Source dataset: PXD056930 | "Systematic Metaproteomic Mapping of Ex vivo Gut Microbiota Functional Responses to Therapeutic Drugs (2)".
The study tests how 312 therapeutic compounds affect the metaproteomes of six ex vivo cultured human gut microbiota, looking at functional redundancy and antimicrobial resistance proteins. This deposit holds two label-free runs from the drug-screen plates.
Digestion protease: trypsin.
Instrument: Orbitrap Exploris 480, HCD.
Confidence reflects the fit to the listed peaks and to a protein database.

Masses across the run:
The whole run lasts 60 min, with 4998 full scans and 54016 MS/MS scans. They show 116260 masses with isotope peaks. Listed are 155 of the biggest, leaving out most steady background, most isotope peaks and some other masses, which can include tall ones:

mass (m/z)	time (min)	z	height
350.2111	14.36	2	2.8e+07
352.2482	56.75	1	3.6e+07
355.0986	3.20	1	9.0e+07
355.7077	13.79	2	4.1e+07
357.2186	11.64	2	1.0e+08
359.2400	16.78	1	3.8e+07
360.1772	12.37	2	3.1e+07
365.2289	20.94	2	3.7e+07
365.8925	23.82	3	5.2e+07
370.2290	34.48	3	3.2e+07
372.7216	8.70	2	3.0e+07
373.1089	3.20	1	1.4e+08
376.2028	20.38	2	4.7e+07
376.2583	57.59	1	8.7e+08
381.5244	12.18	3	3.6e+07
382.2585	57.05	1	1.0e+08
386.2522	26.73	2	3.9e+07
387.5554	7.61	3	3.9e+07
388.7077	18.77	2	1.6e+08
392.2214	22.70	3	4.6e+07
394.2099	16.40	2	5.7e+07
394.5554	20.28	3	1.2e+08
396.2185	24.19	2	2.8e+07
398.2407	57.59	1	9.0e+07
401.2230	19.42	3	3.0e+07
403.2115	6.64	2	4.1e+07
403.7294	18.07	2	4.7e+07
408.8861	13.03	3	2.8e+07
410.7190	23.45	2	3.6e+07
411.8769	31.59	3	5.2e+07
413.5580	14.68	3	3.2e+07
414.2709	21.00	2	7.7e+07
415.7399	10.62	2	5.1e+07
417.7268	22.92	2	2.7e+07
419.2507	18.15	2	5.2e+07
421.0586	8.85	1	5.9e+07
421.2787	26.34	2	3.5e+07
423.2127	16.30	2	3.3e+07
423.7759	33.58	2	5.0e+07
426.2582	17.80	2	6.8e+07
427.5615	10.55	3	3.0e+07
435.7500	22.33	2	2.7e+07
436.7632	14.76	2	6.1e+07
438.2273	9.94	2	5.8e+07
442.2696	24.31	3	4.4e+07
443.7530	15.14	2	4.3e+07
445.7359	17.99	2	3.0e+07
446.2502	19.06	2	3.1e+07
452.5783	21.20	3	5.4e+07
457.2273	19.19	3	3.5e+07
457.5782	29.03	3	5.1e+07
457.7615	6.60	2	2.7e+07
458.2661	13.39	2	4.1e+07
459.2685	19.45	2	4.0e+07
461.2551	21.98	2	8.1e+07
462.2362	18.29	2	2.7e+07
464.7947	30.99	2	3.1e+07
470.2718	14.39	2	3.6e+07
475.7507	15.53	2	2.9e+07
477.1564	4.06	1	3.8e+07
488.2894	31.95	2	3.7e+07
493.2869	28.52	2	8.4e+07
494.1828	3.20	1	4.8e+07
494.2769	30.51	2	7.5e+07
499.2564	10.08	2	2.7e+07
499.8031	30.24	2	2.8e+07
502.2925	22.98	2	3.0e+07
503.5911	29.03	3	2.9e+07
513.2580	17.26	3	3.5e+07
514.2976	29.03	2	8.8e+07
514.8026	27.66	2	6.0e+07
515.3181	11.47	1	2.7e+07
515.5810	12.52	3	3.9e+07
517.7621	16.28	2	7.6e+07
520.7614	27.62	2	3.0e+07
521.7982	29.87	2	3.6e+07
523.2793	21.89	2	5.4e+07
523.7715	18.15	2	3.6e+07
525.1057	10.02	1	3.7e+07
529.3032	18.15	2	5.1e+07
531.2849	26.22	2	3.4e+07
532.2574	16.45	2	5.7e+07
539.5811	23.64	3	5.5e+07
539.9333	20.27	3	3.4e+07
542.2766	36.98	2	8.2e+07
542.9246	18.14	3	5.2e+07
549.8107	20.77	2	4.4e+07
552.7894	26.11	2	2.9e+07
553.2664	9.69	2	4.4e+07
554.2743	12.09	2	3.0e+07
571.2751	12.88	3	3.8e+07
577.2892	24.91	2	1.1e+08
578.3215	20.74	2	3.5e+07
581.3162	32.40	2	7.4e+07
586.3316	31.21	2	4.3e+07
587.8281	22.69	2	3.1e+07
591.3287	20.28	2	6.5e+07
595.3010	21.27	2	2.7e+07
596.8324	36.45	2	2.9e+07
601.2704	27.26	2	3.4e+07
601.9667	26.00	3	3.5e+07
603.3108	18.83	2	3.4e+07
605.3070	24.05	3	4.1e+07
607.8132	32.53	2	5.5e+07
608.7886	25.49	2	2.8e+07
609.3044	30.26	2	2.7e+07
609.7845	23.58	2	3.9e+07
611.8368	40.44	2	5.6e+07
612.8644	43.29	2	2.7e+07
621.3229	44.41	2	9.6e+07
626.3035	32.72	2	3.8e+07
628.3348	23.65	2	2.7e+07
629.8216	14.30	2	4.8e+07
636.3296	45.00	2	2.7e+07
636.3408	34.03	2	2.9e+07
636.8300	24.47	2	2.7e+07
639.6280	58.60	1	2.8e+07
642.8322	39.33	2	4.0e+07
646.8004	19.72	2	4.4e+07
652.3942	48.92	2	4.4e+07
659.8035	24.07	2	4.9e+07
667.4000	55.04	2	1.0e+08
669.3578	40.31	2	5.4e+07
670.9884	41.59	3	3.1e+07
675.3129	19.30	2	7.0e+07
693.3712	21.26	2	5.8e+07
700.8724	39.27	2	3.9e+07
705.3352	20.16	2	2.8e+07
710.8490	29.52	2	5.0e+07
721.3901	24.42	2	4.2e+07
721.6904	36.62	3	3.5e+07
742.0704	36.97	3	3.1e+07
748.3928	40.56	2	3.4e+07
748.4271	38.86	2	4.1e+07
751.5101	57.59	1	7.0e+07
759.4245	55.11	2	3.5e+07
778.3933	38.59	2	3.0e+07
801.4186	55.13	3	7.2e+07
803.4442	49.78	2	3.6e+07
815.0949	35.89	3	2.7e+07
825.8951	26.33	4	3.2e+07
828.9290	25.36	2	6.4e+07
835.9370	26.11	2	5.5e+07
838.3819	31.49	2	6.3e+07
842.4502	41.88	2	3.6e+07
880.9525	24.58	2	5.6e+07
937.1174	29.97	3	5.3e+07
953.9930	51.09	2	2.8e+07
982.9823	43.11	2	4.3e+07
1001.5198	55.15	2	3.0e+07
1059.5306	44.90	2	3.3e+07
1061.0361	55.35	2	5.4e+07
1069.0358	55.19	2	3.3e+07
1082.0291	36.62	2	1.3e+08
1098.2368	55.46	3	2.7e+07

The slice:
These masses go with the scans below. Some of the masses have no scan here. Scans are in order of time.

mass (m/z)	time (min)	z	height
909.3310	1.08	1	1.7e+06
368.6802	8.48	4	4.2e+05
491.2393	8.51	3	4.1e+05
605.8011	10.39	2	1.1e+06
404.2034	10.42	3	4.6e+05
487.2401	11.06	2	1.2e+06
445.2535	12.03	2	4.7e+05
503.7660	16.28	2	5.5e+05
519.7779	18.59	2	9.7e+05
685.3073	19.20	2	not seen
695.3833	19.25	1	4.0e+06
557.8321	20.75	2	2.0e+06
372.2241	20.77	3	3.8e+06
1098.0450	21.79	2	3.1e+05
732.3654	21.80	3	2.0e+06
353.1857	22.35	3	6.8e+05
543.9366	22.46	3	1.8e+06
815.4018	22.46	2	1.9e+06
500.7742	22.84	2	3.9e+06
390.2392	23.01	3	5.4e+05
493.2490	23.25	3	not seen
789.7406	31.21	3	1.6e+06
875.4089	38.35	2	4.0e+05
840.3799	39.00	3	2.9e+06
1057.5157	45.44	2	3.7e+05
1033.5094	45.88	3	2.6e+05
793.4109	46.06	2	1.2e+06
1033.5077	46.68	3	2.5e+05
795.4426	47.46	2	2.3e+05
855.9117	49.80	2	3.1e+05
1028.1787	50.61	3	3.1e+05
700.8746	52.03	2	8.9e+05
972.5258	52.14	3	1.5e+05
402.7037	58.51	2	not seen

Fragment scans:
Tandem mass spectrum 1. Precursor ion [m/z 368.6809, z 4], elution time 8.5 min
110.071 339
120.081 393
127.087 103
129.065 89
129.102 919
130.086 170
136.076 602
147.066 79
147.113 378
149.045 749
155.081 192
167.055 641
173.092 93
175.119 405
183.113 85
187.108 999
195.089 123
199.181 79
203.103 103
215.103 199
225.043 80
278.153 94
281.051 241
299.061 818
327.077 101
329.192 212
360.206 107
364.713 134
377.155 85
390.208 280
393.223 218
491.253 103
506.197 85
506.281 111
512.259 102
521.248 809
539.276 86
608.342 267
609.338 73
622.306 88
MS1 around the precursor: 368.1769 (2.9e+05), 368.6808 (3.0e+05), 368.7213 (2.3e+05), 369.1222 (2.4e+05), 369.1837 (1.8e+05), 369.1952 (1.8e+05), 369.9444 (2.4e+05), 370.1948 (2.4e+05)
Interpretation: EAGHEYGAATGRPR (very likely, 90%)
Labelled peaks:
mz,ion
110.071,Imm-H
136.076,Imm-Y
173.092,a2
175.119,y1
329.192,y6++
364.713,y7++
377.155,b4-H2O
393.223,y8++
506.197,b5-H2O
539.276,y10++

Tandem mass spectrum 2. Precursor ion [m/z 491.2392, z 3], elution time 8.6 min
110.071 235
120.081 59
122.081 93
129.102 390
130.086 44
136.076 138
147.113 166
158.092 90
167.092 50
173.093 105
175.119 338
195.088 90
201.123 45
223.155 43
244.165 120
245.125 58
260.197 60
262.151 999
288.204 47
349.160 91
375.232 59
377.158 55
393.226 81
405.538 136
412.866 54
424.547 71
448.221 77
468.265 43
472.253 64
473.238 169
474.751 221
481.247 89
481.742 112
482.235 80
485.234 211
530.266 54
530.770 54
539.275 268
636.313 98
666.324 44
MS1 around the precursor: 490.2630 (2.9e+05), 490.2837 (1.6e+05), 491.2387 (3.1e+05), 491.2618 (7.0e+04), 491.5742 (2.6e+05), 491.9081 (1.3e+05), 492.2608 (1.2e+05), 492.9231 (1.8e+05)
Same neutral mass as scan 1, in a different charge state and at about the same time. The peaks in common include scan 1's y1, y8++ and y10++.
Interpretation: EAGHEYGAATGRPR (very likely, 90%)
Labelled peaks:
mz,ion
110.071,Imm-H
136.076,Imm-Y
158.092,y1-NH3
173.093,a2
175.119,y1
377.158,b4-H2O
393.226,y8++
405.538,y11+++
424.547,y12+++
448.221,y13+++
468.265,y4-NH3
474.751,y9++
485.234,precursor-H2O+++
530.266,y10-H2O++
530.770,y10-NH3++
539.275,y10++
636.313,y12++

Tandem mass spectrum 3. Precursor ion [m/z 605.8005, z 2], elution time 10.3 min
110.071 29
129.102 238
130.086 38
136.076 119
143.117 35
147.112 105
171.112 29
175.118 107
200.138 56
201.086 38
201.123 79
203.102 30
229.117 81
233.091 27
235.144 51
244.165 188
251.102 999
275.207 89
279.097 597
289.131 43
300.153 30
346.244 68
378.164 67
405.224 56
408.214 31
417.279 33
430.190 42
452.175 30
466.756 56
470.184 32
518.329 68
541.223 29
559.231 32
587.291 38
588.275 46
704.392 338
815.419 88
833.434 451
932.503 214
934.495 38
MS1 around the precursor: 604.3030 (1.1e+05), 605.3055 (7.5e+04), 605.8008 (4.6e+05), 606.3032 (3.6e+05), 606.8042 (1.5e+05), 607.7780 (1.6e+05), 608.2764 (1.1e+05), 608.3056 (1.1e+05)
Interpretation: DYVEGETAAKK (near certain, 99%)
Labelled peaks:
mz,ion
129.102,y1-H2O
130.086,y1-NH3
136.076,Imm-Y
147.112,y1
200.138,int(AK)
201.123,int(VE-CO)
229.117,int(VE)
251.102,a2
275.207,y2
279.097,b2
346.244,y3
378.164,b3
408.214,y8-H2O++
417.279,y4
466.756,y9++
518.329,y5
704.392,y7
815.419,y8-H2O
833.434,y8
932.503,y9

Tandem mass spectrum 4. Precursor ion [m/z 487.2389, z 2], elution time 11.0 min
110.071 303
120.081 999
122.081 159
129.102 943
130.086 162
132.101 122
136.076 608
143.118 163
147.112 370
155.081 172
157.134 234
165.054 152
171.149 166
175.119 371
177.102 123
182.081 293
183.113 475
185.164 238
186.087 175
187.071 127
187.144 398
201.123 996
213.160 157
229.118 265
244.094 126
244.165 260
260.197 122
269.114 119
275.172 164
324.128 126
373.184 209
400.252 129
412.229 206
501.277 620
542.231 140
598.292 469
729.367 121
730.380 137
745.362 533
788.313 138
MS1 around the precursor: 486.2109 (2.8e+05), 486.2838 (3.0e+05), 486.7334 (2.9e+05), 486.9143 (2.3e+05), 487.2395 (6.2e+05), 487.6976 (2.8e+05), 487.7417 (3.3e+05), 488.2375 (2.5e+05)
Interpretation: EVFGEHAGK (near certain, 99%)
Labelled peaks:
mz,ion
110.071,Imm-H
120.081,Imm-F
129.102,y1-H2O
130.086,y1-NH3
147.112,y1
201.123,a2
229.118,b2
275.172,y3
324.128,int(GEH)
373.184,y7++
412.229,y4
598.292,y6
745.362,y7

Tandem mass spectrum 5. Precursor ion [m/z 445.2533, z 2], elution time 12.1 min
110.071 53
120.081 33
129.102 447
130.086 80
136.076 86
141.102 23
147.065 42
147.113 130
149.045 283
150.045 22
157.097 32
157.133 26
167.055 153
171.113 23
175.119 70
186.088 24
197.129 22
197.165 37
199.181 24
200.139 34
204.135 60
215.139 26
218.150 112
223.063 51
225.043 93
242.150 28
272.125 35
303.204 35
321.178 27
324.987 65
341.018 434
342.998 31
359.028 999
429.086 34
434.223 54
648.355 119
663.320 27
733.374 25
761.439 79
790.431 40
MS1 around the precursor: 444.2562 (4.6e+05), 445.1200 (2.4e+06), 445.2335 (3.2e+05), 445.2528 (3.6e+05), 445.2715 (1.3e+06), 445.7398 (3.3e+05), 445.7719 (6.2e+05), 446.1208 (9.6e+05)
Interpretation: VGDVVVSSK (near certain, 98%)
Labelled peaks:
mz,ion
129.102,a2
130.086,y1-NH3
147.113,y1
157.097,b2
272.125,b3
321.178,y3
790.431,y8

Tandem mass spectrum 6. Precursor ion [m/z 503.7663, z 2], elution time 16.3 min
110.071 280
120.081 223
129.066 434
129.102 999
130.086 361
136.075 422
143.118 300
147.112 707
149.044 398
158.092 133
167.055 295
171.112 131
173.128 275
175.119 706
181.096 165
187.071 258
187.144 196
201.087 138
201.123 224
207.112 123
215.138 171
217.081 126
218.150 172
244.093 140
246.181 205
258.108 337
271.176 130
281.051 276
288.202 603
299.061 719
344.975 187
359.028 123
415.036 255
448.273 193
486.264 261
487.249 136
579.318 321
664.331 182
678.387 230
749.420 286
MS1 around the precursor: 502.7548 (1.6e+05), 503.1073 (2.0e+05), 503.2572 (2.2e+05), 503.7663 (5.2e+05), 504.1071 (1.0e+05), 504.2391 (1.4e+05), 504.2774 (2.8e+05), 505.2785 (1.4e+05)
Interpretation: AGEAVMTTVK (near certain, 99%)
Labelled peaks:
mz,ion
129.066,b2
129.102,y1-H2O
130.086,y1-NH3
147.112,y1
246.181,y2
258.108,b3
448.273,y4
579.318,y5
678.387,y6
749.420,y7

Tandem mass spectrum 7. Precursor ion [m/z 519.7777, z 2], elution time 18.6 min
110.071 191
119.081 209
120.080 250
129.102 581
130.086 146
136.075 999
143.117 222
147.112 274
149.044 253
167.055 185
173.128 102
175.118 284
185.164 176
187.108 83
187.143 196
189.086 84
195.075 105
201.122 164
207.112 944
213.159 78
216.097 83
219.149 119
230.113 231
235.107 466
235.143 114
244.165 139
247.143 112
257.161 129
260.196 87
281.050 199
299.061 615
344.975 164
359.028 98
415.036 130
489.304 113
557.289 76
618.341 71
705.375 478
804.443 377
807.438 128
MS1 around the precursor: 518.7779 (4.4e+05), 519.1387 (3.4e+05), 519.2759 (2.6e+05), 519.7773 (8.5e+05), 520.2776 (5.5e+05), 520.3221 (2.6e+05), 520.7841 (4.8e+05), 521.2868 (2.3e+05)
Interpretation: AYVSETQLK (near certain, 99%)
Labelled peaks:
mz,ion
129.102,y1-H2O
130.086,y1-NH3
136.075,Imm-Y
147.112,y1
187.108,int(VS)
207.112,a2
230.113,int(TQ)
235.107,b2
260.196,y2
489.304,y4
618.341,y5
705.375,y6
804.443,y7

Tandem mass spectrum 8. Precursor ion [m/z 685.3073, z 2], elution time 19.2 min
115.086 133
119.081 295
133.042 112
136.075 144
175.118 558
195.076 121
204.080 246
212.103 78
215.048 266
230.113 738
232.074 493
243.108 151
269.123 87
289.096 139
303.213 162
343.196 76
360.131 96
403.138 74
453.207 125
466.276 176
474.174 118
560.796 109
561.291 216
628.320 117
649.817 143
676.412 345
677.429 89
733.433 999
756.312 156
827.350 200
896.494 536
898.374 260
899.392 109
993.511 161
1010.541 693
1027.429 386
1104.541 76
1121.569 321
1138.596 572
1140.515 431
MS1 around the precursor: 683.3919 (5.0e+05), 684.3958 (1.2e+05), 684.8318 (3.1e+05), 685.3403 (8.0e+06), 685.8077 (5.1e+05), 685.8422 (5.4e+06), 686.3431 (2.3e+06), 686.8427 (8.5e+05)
Interpretation: TQIEAATSDYDR (very likely, 90%)
Labelled peaks:
mz,ion
136.075,Imm-Y
175.118,y1
212.103,b2-H2O
230.113,b2
343.196,b3
453.207,y3
756.312,y6
827.350,y7
1027.429,y9
1140.515,y10
Likely co-fragmented peptide: AC(cam)QNYGPLYKR, charge 2, m/z 685.34; its peaks: b2 232.074, y2 303.213, b3 360.131, y3 466.276, b4 474.174, y5 676.412, y6 733.433, y7 896.494, y8 1010.541, y9 1138.596

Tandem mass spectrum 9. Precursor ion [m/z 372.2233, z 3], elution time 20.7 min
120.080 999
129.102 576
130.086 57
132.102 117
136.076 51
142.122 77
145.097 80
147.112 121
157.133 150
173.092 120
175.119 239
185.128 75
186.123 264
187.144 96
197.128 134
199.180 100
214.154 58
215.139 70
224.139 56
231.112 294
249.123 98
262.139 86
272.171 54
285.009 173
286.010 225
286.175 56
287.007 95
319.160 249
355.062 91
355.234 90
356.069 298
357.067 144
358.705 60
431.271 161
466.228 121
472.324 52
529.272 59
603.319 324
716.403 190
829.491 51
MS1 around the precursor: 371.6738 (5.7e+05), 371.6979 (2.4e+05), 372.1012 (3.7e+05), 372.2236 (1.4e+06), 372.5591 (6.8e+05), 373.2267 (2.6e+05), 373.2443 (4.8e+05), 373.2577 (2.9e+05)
Interpretation: LTALIGDAGKR (near certain, 99%)
Labelled peaks:
mz,ion
175.119,y1
187.144,a2
197.128,b2-H2O
215.139,b2
286.175,b3
355.234,int(ALIG)
358.705,y7++
431.271,y4
529.272,y5-NH3
603.319,y6
716.403,y7
829.491,y8

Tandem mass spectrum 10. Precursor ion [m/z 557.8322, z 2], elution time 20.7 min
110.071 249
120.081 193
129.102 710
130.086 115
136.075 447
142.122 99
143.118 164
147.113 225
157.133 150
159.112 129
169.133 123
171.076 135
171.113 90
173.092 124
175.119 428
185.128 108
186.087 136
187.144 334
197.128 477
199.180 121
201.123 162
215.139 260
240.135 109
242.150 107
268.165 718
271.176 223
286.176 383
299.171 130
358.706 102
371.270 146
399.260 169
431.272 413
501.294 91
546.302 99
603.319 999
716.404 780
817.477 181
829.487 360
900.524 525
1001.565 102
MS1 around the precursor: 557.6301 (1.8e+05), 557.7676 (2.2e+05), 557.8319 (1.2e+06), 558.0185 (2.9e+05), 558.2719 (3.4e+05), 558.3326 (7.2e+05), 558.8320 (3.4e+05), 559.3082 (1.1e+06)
The same neutral mass as scan 9, at another charge and at about the same time. Shared peaks include scan 9's b2, b3, y1, y4, y6, y7, y7++ and y8.
Interpretation: LTALIGDAGKR (near certain, 99%)
Labelled peaks:
mz,ion
143.118,int(IG-CO)
157.133,int(AL-CO)
171.113,int(IG)
173.092,int(TA)
175.119,y1
185.128,int(AL)
187.144,a2
197.128,b2-H2O
215.139,b2
268.165,b3-H2O
286.176,b3
358.706,y7++
399.260,b4
431.272,y4
501.294,y10++
546.302,y5
603.319,y6
716.404,y7
829.487,y8
900.524,y9
1001.565,y10

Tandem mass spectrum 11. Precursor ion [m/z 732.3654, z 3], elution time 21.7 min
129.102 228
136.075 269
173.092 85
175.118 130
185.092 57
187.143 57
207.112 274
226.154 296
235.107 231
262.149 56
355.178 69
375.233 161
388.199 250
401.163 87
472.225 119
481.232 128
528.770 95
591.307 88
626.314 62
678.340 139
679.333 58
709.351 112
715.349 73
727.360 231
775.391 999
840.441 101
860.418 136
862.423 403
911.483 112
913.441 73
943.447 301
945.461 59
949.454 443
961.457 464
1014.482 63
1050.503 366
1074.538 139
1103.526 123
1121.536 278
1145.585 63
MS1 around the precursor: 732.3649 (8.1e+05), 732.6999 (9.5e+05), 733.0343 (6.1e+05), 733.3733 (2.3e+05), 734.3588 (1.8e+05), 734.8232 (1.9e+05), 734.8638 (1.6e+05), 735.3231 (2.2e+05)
Interpretation: YAPKPSSETIATSSPSTDISR (near certain, 99%)
Labelled peaks:
mz,ion
136.075,Imm-Y
173.092,int(AT)
175.118,y1
185.092,int(PS)
207.112,a2
226.154,int(PK)
235.107,b2
262.149,y2
375.233,y3
388.199,y7++
401.163,int(PSSE)
472.225,b9-H2O++
481.232,b9++
528.770,b10-H2O++
591.307,y5
626.314,int(PKPSSE)
678.340,y6
775.391,y7
860.418,b8
862.423,y8
943.447,b9-H2O
949.454,y9
961.457,b9
1050.503,y10
1074.538,b10
1103.526,y11-H2O
1121.536,y11
1145.585,b11

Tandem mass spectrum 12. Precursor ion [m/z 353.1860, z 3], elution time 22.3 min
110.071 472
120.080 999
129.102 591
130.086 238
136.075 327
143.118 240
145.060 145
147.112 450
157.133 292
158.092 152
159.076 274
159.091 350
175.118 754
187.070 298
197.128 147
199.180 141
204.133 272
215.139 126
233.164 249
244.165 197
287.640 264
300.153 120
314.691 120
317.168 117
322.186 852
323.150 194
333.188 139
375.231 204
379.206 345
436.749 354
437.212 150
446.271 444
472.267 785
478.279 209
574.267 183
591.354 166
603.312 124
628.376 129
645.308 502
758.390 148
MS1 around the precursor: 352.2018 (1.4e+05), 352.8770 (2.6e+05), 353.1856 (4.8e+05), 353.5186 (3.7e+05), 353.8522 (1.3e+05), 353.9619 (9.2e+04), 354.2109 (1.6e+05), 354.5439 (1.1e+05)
Interpretation: IGEIAHDFR (near certain, 99%)
Labelled peaks:
mz,ion
110.071,Imm-H
120.080,Imm-F
143.118,a2
158.092,y1-NH3
175.118,y1
287.640,y4++
300.153,b3
322.186,y2
437.212,y3
574.267,y4
645.308,y5
758.390,y6

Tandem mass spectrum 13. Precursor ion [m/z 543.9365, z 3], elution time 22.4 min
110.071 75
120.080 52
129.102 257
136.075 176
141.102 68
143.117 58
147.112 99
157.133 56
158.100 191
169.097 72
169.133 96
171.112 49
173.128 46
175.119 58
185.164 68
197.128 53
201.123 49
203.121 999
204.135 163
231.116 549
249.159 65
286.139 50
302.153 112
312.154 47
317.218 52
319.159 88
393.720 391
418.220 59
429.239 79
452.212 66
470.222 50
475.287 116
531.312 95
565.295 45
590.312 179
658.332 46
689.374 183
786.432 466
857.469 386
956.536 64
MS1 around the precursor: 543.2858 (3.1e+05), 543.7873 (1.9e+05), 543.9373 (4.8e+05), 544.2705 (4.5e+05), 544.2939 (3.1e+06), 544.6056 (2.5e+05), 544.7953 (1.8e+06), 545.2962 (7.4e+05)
Interpretation: HTVESTEDSIIVDGK (very likely, 90%)
Labelled peaks:
mz,ion
110.071,Imm-H
129.102,y1-H2O
147.112,y1
204.135,y2
319.159,y3
531.312,y5
Likely co-fragmented peptide: MVAPVDGTIGK, charge 2, m/z 544.29; its peaks: b2 231.116, b3 302.153, y3 317.218, y5 475.287, y6 590.312, y8 786.432, y9 857.469, y10 956.536

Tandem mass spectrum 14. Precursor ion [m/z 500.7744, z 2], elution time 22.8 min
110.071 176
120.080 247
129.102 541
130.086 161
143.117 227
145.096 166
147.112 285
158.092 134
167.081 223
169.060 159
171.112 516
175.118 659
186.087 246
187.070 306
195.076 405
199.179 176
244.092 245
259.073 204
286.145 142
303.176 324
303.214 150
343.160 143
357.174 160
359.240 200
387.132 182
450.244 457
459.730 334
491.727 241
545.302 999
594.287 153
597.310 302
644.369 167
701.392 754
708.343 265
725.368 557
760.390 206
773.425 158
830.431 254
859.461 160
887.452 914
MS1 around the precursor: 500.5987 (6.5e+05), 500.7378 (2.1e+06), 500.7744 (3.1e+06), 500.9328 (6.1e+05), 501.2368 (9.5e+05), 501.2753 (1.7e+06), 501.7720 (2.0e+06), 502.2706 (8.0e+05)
Interpretation: LGEGVGELAR (near certain, 99%)
Labelled peaks:
mz,ion
143.117,a2
158.092,y1-NH3
169.060,int(GE-H2O)
171.112,b2
175.118,y1
187.070,int(GE)
244.092,int(GEG)
343.160,int(GEGV)
357.174,b4
359.240,y3
545.302,y5
644.369,y6
701.392,y7
830.431,y8
887.452,y9
Likely co-fragmented peptide: QM(ox)QFFGAR, charge 2, m/z 500.74; its peaks: y3 303.176, y4 450.244, y5 597.310, y6 725.368

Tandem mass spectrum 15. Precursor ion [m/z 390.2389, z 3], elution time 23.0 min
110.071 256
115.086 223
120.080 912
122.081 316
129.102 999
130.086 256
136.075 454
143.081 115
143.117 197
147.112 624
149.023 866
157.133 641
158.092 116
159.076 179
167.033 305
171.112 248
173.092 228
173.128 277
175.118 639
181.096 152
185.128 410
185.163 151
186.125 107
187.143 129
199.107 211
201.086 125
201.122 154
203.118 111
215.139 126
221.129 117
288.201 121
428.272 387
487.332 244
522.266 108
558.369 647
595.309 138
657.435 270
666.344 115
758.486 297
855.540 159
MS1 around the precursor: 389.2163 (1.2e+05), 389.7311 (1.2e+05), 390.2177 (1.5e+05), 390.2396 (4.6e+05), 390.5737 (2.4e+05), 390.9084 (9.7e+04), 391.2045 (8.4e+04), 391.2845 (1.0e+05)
Interpretation: LAEPTVAALRK (near certain, 99%)
Labelled peaks:
mz,ion
129.102,y1-H2O
130.086,y1-NH3
147.112,y1
157.133,a2
185.128,b2
428.272,y8++
487.332,y4
558.369,y5
657.435,y6
758.486,y7
855.540,y8

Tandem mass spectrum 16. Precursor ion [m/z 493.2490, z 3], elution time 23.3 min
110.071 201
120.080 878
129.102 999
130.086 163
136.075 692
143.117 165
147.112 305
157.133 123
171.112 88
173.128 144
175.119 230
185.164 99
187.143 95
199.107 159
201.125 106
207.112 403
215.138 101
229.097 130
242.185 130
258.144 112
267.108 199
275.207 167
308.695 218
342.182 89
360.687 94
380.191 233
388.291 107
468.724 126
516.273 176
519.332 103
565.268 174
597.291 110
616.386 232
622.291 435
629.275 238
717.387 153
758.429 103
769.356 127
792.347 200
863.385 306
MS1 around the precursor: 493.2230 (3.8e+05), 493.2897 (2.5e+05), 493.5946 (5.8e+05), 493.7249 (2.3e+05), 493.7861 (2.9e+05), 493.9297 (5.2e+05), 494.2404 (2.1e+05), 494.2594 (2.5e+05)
Interpretation: ATTVDAEGMIKEGR (toss-up, 60%)
Labelled peaks:
mz,ion
175.119,y1

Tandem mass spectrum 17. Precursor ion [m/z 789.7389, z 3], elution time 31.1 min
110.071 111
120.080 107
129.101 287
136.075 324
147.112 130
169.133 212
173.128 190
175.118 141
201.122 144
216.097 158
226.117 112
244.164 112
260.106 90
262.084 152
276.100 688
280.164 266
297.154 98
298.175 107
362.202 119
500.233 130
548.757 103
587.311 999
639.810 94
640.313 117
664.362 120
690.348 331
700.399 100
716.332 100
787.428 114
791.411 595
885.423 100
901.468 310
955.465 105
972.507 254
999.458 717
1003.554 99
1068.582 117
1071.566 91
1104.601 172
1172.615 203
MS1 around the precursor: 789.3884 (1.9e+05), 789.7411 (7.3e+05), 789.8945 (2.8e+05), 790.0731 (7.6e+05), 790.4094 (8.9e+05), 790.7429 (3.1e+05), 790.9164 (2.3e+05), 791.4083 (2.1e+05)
Interpretation: SQTVHFQGNPVTVANSIPQAGSK (near certain, 99%)
Labelled peaks:
mz,ion
110.071,Imm-H
120.080,Imm-F
129.101,y1-H2O
147.112,y1
173.128,int(TV-CO)
201.122,int(TV)
216.097,b2
226.117,int(PQ)
280.164,int(PVT-H2O)
297.154,int(PQA)
298.175,int(PVT)
362.202,y4
500.233,b9++
548.757,b10++
587.311,y6
639.810,b12-H2O++
640.313,b12-H2O++ iso1
700.399,y7
787.428,y8
885.423,b8
901.468,y9
972.507,y10
999.458,b9
1071.566,y11
1172.615,y12

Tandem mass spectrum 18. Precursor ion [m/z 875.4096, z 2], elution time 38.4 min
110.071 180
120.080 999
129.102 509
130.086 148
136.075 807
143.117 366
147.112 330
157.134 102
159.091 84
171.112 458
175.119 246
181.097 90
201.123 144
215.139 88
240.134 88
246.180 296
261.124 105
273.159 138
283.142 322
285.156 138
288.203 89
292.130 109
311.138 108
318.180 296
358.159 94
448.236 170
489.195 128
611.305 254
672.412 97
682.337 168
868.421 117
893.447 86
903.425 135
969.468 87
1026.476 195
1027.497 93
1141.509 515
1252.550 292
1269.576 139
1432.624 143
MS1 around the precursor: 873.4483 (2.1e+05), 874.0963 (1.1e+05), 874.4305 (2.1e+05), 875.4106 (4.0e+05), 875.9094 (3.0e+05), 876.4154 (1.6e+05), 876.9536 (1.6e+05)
Interpretation: not identified

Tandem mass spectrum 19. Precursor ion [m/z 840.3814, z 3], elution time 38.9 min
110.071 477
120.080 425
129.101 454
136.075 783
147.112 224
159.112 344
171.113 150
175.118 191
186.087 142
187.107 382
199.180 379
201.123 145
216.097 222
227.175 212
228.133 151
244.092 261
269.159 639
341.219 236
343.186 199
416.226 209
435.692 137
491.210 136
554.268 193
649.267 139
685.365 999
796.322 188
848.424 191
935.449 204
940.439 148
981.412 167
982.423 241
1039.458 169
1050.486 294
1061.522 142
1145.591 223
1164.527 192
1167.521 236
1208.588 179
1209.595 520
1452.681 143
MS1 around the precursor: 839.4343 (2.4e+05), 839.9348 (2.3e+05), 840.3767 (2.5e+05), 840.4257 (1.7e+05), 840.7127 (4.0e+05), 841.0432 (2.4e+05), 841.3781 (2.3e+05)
Interpretation: VSPNDHANFGQSTNDSYPTAFHL (near certain, 99%)
Labelled peaks:
mz,ion
110.071,Imm-H
120.080,Imm-F
136.075,Imm-Y
159.112,a2
186.087,int(AN)
187.107,b2
216.097,int(QS)
269.159,y2
343.186,y6++
416.226,y3
554.268,int(PTAFH)
649.267,int(PNDHAN)
685.365,y6
848.424,y7
935.449,y8
982.423,b9
1039.458,b10
1050.486,y9
1164.527,y10
1167.521,b11

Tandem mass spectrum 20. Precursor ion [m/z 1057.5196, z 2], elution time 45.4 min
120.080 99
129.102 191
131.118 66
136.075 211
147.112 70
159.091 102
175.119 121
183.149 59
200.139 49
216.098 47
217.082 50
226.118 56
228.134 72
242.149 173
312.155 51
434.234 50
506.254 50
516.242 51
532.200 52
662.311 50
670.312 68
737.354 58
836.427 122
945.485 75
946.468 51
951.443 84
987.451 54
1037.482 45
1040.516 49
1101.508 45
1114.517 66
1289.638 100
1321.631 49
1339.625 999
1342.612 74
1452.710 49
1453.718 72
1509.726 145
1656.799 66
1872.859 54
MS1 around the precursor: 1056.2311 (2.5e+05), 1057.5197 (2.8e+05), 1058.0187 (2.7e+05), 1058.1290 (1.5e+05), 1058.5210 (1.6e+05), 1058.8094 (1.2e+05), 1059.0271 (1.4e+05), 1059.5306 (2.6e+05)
Interpretation: LQSEFGLPQYDASMLTASR (near certain, 99%)
Labelled peaks:
mz,ion
120.080,Imm-F
136.075,Imm-Y
175.119,y1
216.098,int(QS)
217.082,int(SE)
226.118,int(PQ)
242.149,b2
312.155,b3-NH3
434.234,y4
662.311,b6
670.312,y12++
836.427,y8
951.443,y9
1114.517,y10
1339.625,y12
1452.710,y13
1453.718,y13 iso1
1509.726,y14
1656.799,y15
1872.859,y17

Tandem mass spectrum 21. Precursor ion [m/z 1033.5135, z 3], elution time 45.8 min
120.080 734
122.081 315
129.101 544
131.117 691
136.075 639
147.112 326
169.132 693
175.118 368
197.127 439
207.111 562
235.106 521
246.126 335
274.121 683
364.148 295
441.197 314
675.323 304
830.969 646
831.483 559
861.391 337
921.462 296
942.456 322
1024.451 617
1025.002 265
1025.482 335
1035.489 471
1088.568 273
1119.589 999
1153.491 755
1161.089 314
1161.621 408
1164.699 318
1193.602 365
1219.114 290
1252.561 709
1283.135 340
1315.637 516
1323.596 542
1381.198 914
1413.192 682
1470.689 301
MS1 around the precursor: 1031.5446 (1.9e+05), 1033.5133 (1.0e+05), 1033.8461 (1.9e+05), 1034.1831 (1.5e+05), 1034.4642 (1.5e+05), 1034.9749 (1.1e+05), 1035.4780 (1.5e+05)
Interpretation: IC(cam)PVEDM(ox)PYMADGRPADIVLNPLGVPSR (toss-up, 60%)
Labelled peaks:
mz,ion
136.075,Imm-Y
175.118,y1
246.126,a2
274.121,b2
441.197,int(PVED)
830.969,y16++
1024.451,b18++
1119.589,y21++
1164.699,y11
1381.198,y26-CH4SO++
1413.192,y26++

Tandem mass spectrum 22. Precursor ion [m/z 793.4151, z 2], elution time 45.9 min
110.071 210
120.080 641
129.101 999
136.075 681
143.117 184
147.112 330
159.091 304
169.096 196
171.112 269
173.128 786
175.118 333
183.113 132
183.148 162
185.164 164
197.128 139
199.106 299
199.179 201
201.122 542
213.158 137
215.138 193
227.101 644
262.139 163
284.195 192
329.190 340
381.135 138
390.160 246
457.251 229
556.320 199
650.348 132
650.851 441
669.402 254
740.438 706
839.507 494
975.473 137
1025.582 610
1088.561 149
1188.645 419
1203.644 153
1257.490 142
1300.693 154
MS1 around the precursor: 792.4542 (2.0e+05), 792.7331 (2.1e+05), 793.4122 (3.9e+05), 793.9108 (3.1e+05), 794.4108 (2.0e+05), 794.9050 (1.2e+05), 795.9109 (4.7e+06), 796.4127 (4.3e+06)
Interpretation: GNPEYWVALVQPGR (very likely, 90%)
Labelled peaks:
mz,ion
136.075,Imm-Y
159.091,Imm-W
175.118,y1
284.195,int(VAL)
329.190,y3
381.135,b4-NH3
457.251,y4
556.320,y5
650.348,y11-H2O++
669.402,y6
740.438,y7
839.507,y8
1025.582,y9
1188.645,y10

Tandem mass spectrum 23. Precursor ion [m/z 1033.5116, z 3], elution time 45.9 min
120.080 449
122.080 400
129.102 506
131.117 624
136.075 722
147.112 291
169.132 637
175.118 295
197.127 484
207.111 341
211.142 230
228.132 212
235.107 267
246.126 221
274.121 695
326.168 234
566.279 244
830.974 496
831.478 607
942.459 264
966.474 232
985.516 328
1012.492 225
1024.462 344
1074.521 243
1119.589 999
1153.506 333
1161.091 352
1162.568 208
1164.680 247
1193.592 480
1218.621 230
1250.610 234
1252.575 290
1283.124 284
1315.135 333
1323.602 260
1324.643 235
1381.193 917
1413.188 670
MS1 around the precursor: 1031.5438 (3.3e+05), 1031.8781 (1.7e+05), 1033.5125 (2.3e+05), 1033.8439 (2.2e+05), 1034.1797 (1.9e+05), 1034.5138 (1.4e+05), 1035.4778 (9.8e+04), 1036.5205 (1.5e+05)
Interpretation: IC(cam)PVEDM(ox)PYMADGRPADIVLNPLGVPSR (very likely, 85%)
Labelled peaks:
mz,ion
136.075,Imm-Y
175.118,y1
246.126,a2
274.121,b2
326.168,int(PVE)
830.974,y16++
831.478,y16++ iso1
1119.589,y21++
1218.621,y23-CH4SO++
1250.610,y23++
1315.135,y24++
1381.193,y26-CH4SO++
1413.188,y26++

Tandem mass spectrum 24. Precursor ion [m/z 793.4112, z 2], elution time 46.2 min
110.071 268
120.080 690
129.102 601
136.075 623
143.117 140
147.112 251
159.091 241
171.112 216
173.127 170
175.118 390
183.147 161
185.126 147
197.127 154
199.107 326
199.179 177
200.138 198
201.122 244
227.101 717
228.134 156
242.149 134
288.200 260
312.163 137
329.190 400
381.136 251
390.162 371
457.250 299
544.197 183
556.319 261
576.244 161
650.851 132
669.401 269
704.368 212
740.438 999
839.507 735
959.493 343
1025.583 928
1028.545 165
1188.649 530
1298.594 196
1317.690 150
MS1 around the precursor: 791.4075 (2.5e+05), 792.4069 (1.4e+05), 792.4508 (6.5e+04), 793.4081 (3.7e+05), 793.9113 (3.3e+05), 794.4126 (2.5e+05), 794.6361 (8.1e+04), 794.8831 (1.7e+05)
The same precursor as scan 22 and at about the same time. Recurring here: scan 22's y3, y4, y5, y6, y7, y8, y9 and y10.
Interpretation: GNPEYWVALVQPGR (near certain, 99%)
Labelled peaks:
mz,ion
136.075,Imm-Y
143.117,int(VA-CO)
159.091,Imm-W
171.112,int(VA)
175.118,y1
185.126,int(AL)
199.107,int(PE-CO)
200.138,int(VQ-CO)
227.101,int(PE)
228.134,int(VQ)
312.163,y3-NH3
329.190,y3
381.136,b4-NH3
390.162,int(PEY)
457.250,y4
544.197,b5-NH3
556.319,y5
576.244,int(PEYW)
669.401,y6
740.438,y7
839.507,y8
1025.583,y9
1188.649,y10
1317.690,y11

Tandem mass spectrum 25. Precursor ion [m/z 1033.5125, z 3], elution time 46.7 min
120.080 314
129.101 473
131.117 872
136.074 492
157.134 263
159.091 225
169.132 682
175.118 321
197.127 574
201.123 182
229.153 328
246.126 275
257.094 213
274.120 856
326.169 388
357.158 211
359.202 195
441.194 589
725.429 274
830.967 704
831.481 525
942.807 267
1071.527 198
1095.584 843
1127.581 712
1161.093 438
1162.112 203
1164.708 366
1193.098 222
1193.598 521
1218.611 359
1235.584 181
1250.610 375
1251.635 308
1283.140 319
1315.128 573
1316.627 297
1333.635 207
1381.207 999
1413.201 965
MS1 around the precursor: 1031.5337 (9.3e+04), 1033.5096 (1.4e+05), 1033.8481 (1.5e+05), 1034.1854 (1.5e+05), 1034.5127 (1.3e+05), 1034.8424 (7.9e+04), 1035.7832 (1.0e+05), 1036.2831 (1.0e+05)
Same precursor as scan 23. A modification may sit on another residue here, which would move the fragments between the two sites. Shared peaks include that scan's b2, y1, y16++, y23++, y24++ and y26++.
Interpretation: IC(cam)PVEDMPYM(ox)ADGRPADIVLNPLGVPSR (very likely, 90%)
Labelled peaks:
mz,ion
136.074,Imm-Y
175.118,y1
246.126,a2
274.120,b2
326.169,int(PVE)
357.158,int(C(cam)PV)
359.202,y3
441.194,int(PVED)
725.429,y7
830.967,y16++
1095.584,y21-CH4SO++
1127.581,y21++
1164.708,y11
1193.098,y22++
1193.598,y22++ iso1
1218.611,y23-CH4SO++
1250.610,y23++
1283.140,y24-CH4SO++
1315.128,y24++
1413.201,y26++

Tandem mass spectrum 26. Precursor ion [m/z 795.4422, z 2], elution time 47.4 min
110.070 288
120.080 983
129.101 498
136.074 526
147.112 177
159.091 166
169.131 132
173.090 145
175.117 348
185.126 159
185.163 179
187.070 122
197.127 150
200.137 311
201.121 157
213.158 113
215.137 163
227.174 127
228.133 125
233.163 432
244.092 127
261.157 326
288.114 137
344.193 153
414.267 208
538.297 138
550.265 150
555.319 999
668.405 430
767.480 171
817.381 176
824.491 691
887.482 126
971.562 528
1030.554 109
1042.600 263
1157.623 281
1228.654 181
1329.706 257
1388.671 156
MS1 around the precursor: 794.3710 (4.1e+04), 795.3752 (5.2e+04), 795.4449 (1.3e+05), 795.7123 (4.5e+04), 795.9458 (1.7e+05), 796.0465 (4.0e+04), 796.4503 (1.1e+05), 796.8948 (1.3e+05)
Interpretation: FLTADAFGVLPPVSR (near certain, 99%)
Labelled peaks:
mz,ion
120.080,Imm-F
169.131,int(PV-CO)
173.090,int(TA)
175.117,y1
185.163,int(VL-CO)
187.070,int(AD)
197.127,int(PV)
213.158,int(VL)
215.137,int(LT)
233.163,a2
261.157,b2
288.114,int(TAD)
344.193,b3-H2O
538.297,y5-NH3
555.319,y5
668.405,y6
767.480,y7
824.491,y8
971.562,y9
1042.600,y10
1157.623,y11
1228.654,y12
1329.706,y13

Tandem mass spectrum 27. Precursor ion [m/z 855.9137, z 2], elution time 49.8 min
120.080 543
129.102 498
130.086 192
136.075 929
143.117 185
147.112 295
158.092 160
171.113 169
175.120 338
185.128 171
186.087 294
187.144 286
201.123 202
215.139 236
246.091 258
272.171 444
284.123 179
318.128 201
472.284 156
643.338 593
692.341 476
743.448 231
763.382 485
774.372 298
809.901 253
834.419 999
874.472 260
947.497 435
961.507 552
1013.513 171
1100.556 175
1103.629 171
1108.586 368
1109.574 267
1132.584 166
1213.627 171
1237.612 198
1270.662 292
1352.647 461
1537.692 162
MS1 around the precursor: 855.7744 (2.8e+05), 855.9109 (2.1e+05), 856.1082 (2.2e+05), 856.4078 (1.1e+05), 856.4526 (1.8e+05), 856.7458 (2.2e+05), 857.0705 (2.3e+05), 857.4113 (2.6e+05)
Interpretation: GMGLDEFSMSAISIPR (near certain, 99%)
Labelled peaks:
mz,ion
120.080,Imm-F
158.092,y1-NH3
175.120,y1
246.091,b3
272.171,y2
472.284,y4
743.448,y7
874.472,y8
961.507,y9
1108.586,y10
1237.612,y11
1352.647,y12

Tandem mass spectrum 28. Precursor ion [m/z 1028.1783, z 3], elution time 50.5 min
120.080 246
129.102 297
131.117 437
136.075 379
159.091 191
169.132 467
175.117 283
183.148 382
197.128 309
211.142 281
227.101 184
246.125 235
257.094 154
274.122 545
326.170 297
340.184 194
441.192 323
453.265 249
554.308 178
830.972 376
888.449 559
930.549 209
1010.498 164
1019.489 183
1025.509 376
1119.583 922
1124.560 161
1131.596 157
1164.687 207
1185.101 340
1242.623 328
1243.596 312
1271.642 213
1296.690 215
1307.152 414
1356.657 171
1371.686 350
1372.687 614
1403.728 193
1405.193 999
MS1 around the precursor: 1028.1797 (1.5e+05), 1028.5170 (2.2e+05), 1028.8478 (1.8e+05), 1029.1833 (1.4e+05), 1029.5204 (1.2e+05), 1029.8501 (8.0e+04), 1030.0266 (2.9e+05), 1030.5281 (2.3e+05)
Relative to scan 23, the neutral mass is about 16.00 Da lighter. Shared peaks include scan 23's b2, y1, y16++ and y21++. Moved by the same mass, divided by the ion's charge: scan 23's y23++ to 1242.623, y24++ to 1307.152, y26++ to 1405.193.
Interpretation: IC(cam)PVEDMPYMADGRPADIVLNPLGVPSR (very likely, 90%)
Labelled peaks:
mz,ion
136.075,Imm-Y
175.117,y1
246.125,a2
274.122,b2
326.170,int(PVE)
441.192,int(PVED)
830.972,y16++
1119.583,y21++
1164.687,y11
1185.101,y22++
1242.623,y23++
1307.152,y24++
1356.657,y25++
1405.193,y26++

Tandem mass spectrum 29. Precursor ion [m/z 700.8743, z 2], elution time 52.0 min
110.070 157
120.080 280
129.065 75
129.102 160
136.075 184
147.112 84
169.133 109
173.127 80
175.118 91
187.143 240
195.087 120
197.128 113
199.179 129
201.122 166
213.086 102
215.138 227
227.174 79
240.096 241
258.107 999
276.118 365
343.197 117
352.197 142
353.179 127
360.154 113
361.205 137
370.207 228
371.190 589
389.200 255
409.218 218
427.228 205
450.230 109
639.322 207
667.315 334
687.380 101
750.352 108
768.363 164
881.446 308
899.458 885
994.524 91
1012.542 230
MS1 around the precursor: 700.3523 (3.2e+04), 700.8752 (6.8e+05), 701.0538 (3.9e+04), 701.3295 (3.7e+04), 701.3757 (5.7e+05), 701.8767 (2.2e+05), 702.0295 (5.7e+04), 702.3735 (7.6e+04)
Interpretation: SSTILPDFLGHTI (near certain, 99%)
Labelled peaks:
mz,ion
110.070,Imm-H
120.080,Imm-F
195.087,int(GH)
199.179,int(IL-CO)
213.086,int(PD)
215.138,y2-H2O
227.174,int(IL)
258.107,b3-H2O
276.118,b3
352.197,y3-H2O
360.154,int(PDF)
361.205,a4
370.207,y3
371.190,b4-H2O
389.200,b4
409.218,y4-H2O
427.228,y4
450.230,y8++
667.315,int(PDFLGH)
687.380,y6
881.446,y8-H2O
899.458,y8
994.524,y9-H2O
1012.542,y9

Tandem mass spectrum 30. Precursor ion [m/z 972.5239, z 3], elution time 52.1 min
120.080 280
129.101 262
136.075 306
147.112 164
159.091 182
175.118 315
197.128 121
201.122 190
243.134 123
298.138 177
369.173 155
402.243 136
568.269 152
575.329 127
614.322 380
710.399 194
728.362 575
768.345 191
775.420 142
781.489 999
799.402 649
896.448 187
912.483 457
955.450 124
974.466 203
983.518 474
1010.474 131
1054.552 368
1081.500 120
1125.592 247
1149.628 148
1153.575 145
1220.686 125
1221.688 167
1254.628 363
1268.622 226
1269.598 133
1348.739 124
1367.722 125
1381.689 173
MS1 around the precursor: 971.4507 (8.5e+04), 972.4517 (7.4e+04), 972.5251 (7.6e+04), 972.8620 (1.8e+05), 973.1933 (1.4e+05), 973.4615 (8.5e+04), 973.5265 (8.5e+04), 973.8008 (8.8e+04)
Interpretation: LRGEILVPAEAAQAEIEAAALANPDVQR (near certain, 99%)
Labelled peaks:
mz,ion
175.118,y1
197.128,int(VP)
243.134,int(EI)
298.138,int(PAE)
369.173,int(PAEA)
402.243,y3
568.269,int(PAEAAQ)
575.329,b11++
614.322,y5
710.399,b14++
728.362,y6
781.489,b7
799.402,y7
912.483,y8
983.518,y9
1054.552,y10
1125.592,y11
1220.686,b12
1221.688,b12 iso1
1254.628,y12
1348.739,b13
1367.722,y13

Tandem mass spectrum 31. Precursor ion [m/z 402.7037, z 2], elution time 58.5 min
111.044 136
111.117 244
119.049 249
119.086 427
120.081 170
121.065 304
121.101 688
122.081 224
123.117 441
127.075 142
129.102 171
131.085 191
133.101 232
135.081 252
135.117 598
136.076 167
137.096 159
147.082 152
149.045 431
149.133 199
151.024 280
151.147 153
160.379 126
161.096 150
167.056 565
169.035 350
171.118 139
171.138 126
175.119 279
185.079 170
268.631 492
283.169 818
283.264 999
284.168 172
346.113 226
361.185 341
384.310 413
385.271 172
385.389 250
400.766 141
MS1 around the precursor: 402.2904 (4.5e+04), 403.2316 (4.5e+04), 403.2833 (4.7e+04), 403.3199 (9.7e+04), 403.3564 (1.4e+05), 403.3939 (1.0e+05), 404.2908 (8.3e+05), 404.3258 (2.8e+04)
Interpretation: unidentified

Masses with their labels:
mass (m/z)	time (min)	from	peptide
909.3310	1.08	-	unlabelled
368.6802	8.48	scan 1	EAGHEYGAATGRPR
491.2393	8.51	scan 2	EAGHEYGAATGRPR
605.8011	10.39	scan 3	DYVEGETAAKK
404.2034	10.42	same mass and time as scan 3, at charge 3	DYVEGETAAKK
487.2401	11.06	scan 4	EVFGEHAGK
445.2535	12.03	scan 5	VGDVVVSSK
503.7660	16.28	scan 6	AGEAVMTTVK
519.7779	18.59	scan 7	AYVSETQLK
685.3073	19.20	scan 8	TQIEAATSDYDR
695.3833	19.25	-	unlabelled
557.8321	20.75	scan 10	LTALIGDAGKR
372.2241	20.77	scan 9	LTALIGDAGKR
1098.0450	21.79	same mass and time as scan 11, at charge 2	YAPKPSSETIATSSPSTDISR
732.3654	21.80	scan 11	YAPKPSSETIATSSPSTDISR
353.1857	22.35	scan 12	IGEIAHDFR
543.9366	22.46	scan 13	HTVESTEDSIIVDGK
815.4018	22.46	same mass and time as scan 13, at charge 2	HTVESTEDSIIVDGK
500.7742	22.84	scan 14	LGEGVGELAR
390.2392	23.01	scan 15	LAEPTVAALRK
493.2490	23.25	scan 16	ATTVDAEGMIKEGR (uncertain)
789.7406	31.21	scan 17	SQTVHFQGNPVTVANSIPQAGSK
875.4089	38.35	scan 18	unlabelled
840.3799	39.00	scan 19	VSPNDHANFGQSTNDSYPTAFHL
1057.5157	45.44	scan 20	LQSEFGLPQYDASMLTASR
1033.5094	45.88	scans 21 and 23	IC(cam)PVEDM(ox)PYMADGRPADIVLNPLGVPSR
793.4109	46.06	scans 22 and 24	GNPEYWVALVQPGR
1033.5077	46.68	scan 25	IC(cam)PVEDMPYM(ox)ADGRPADIVLNPLGVPSR
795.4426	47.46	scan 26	FLTADAFGVLPPVSR
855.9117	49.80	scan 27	GMGLDEFSMSAISIPR
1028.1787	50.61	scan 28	IC(cam)PVEDMPYMADGRPADIVLNPLGVPSR
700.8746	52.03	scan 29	SSTILPDFLGHTI
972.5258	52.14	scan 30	LRGEILVPAEAAQAEIEAAALANPDVQR
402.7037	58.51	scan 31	unlabelled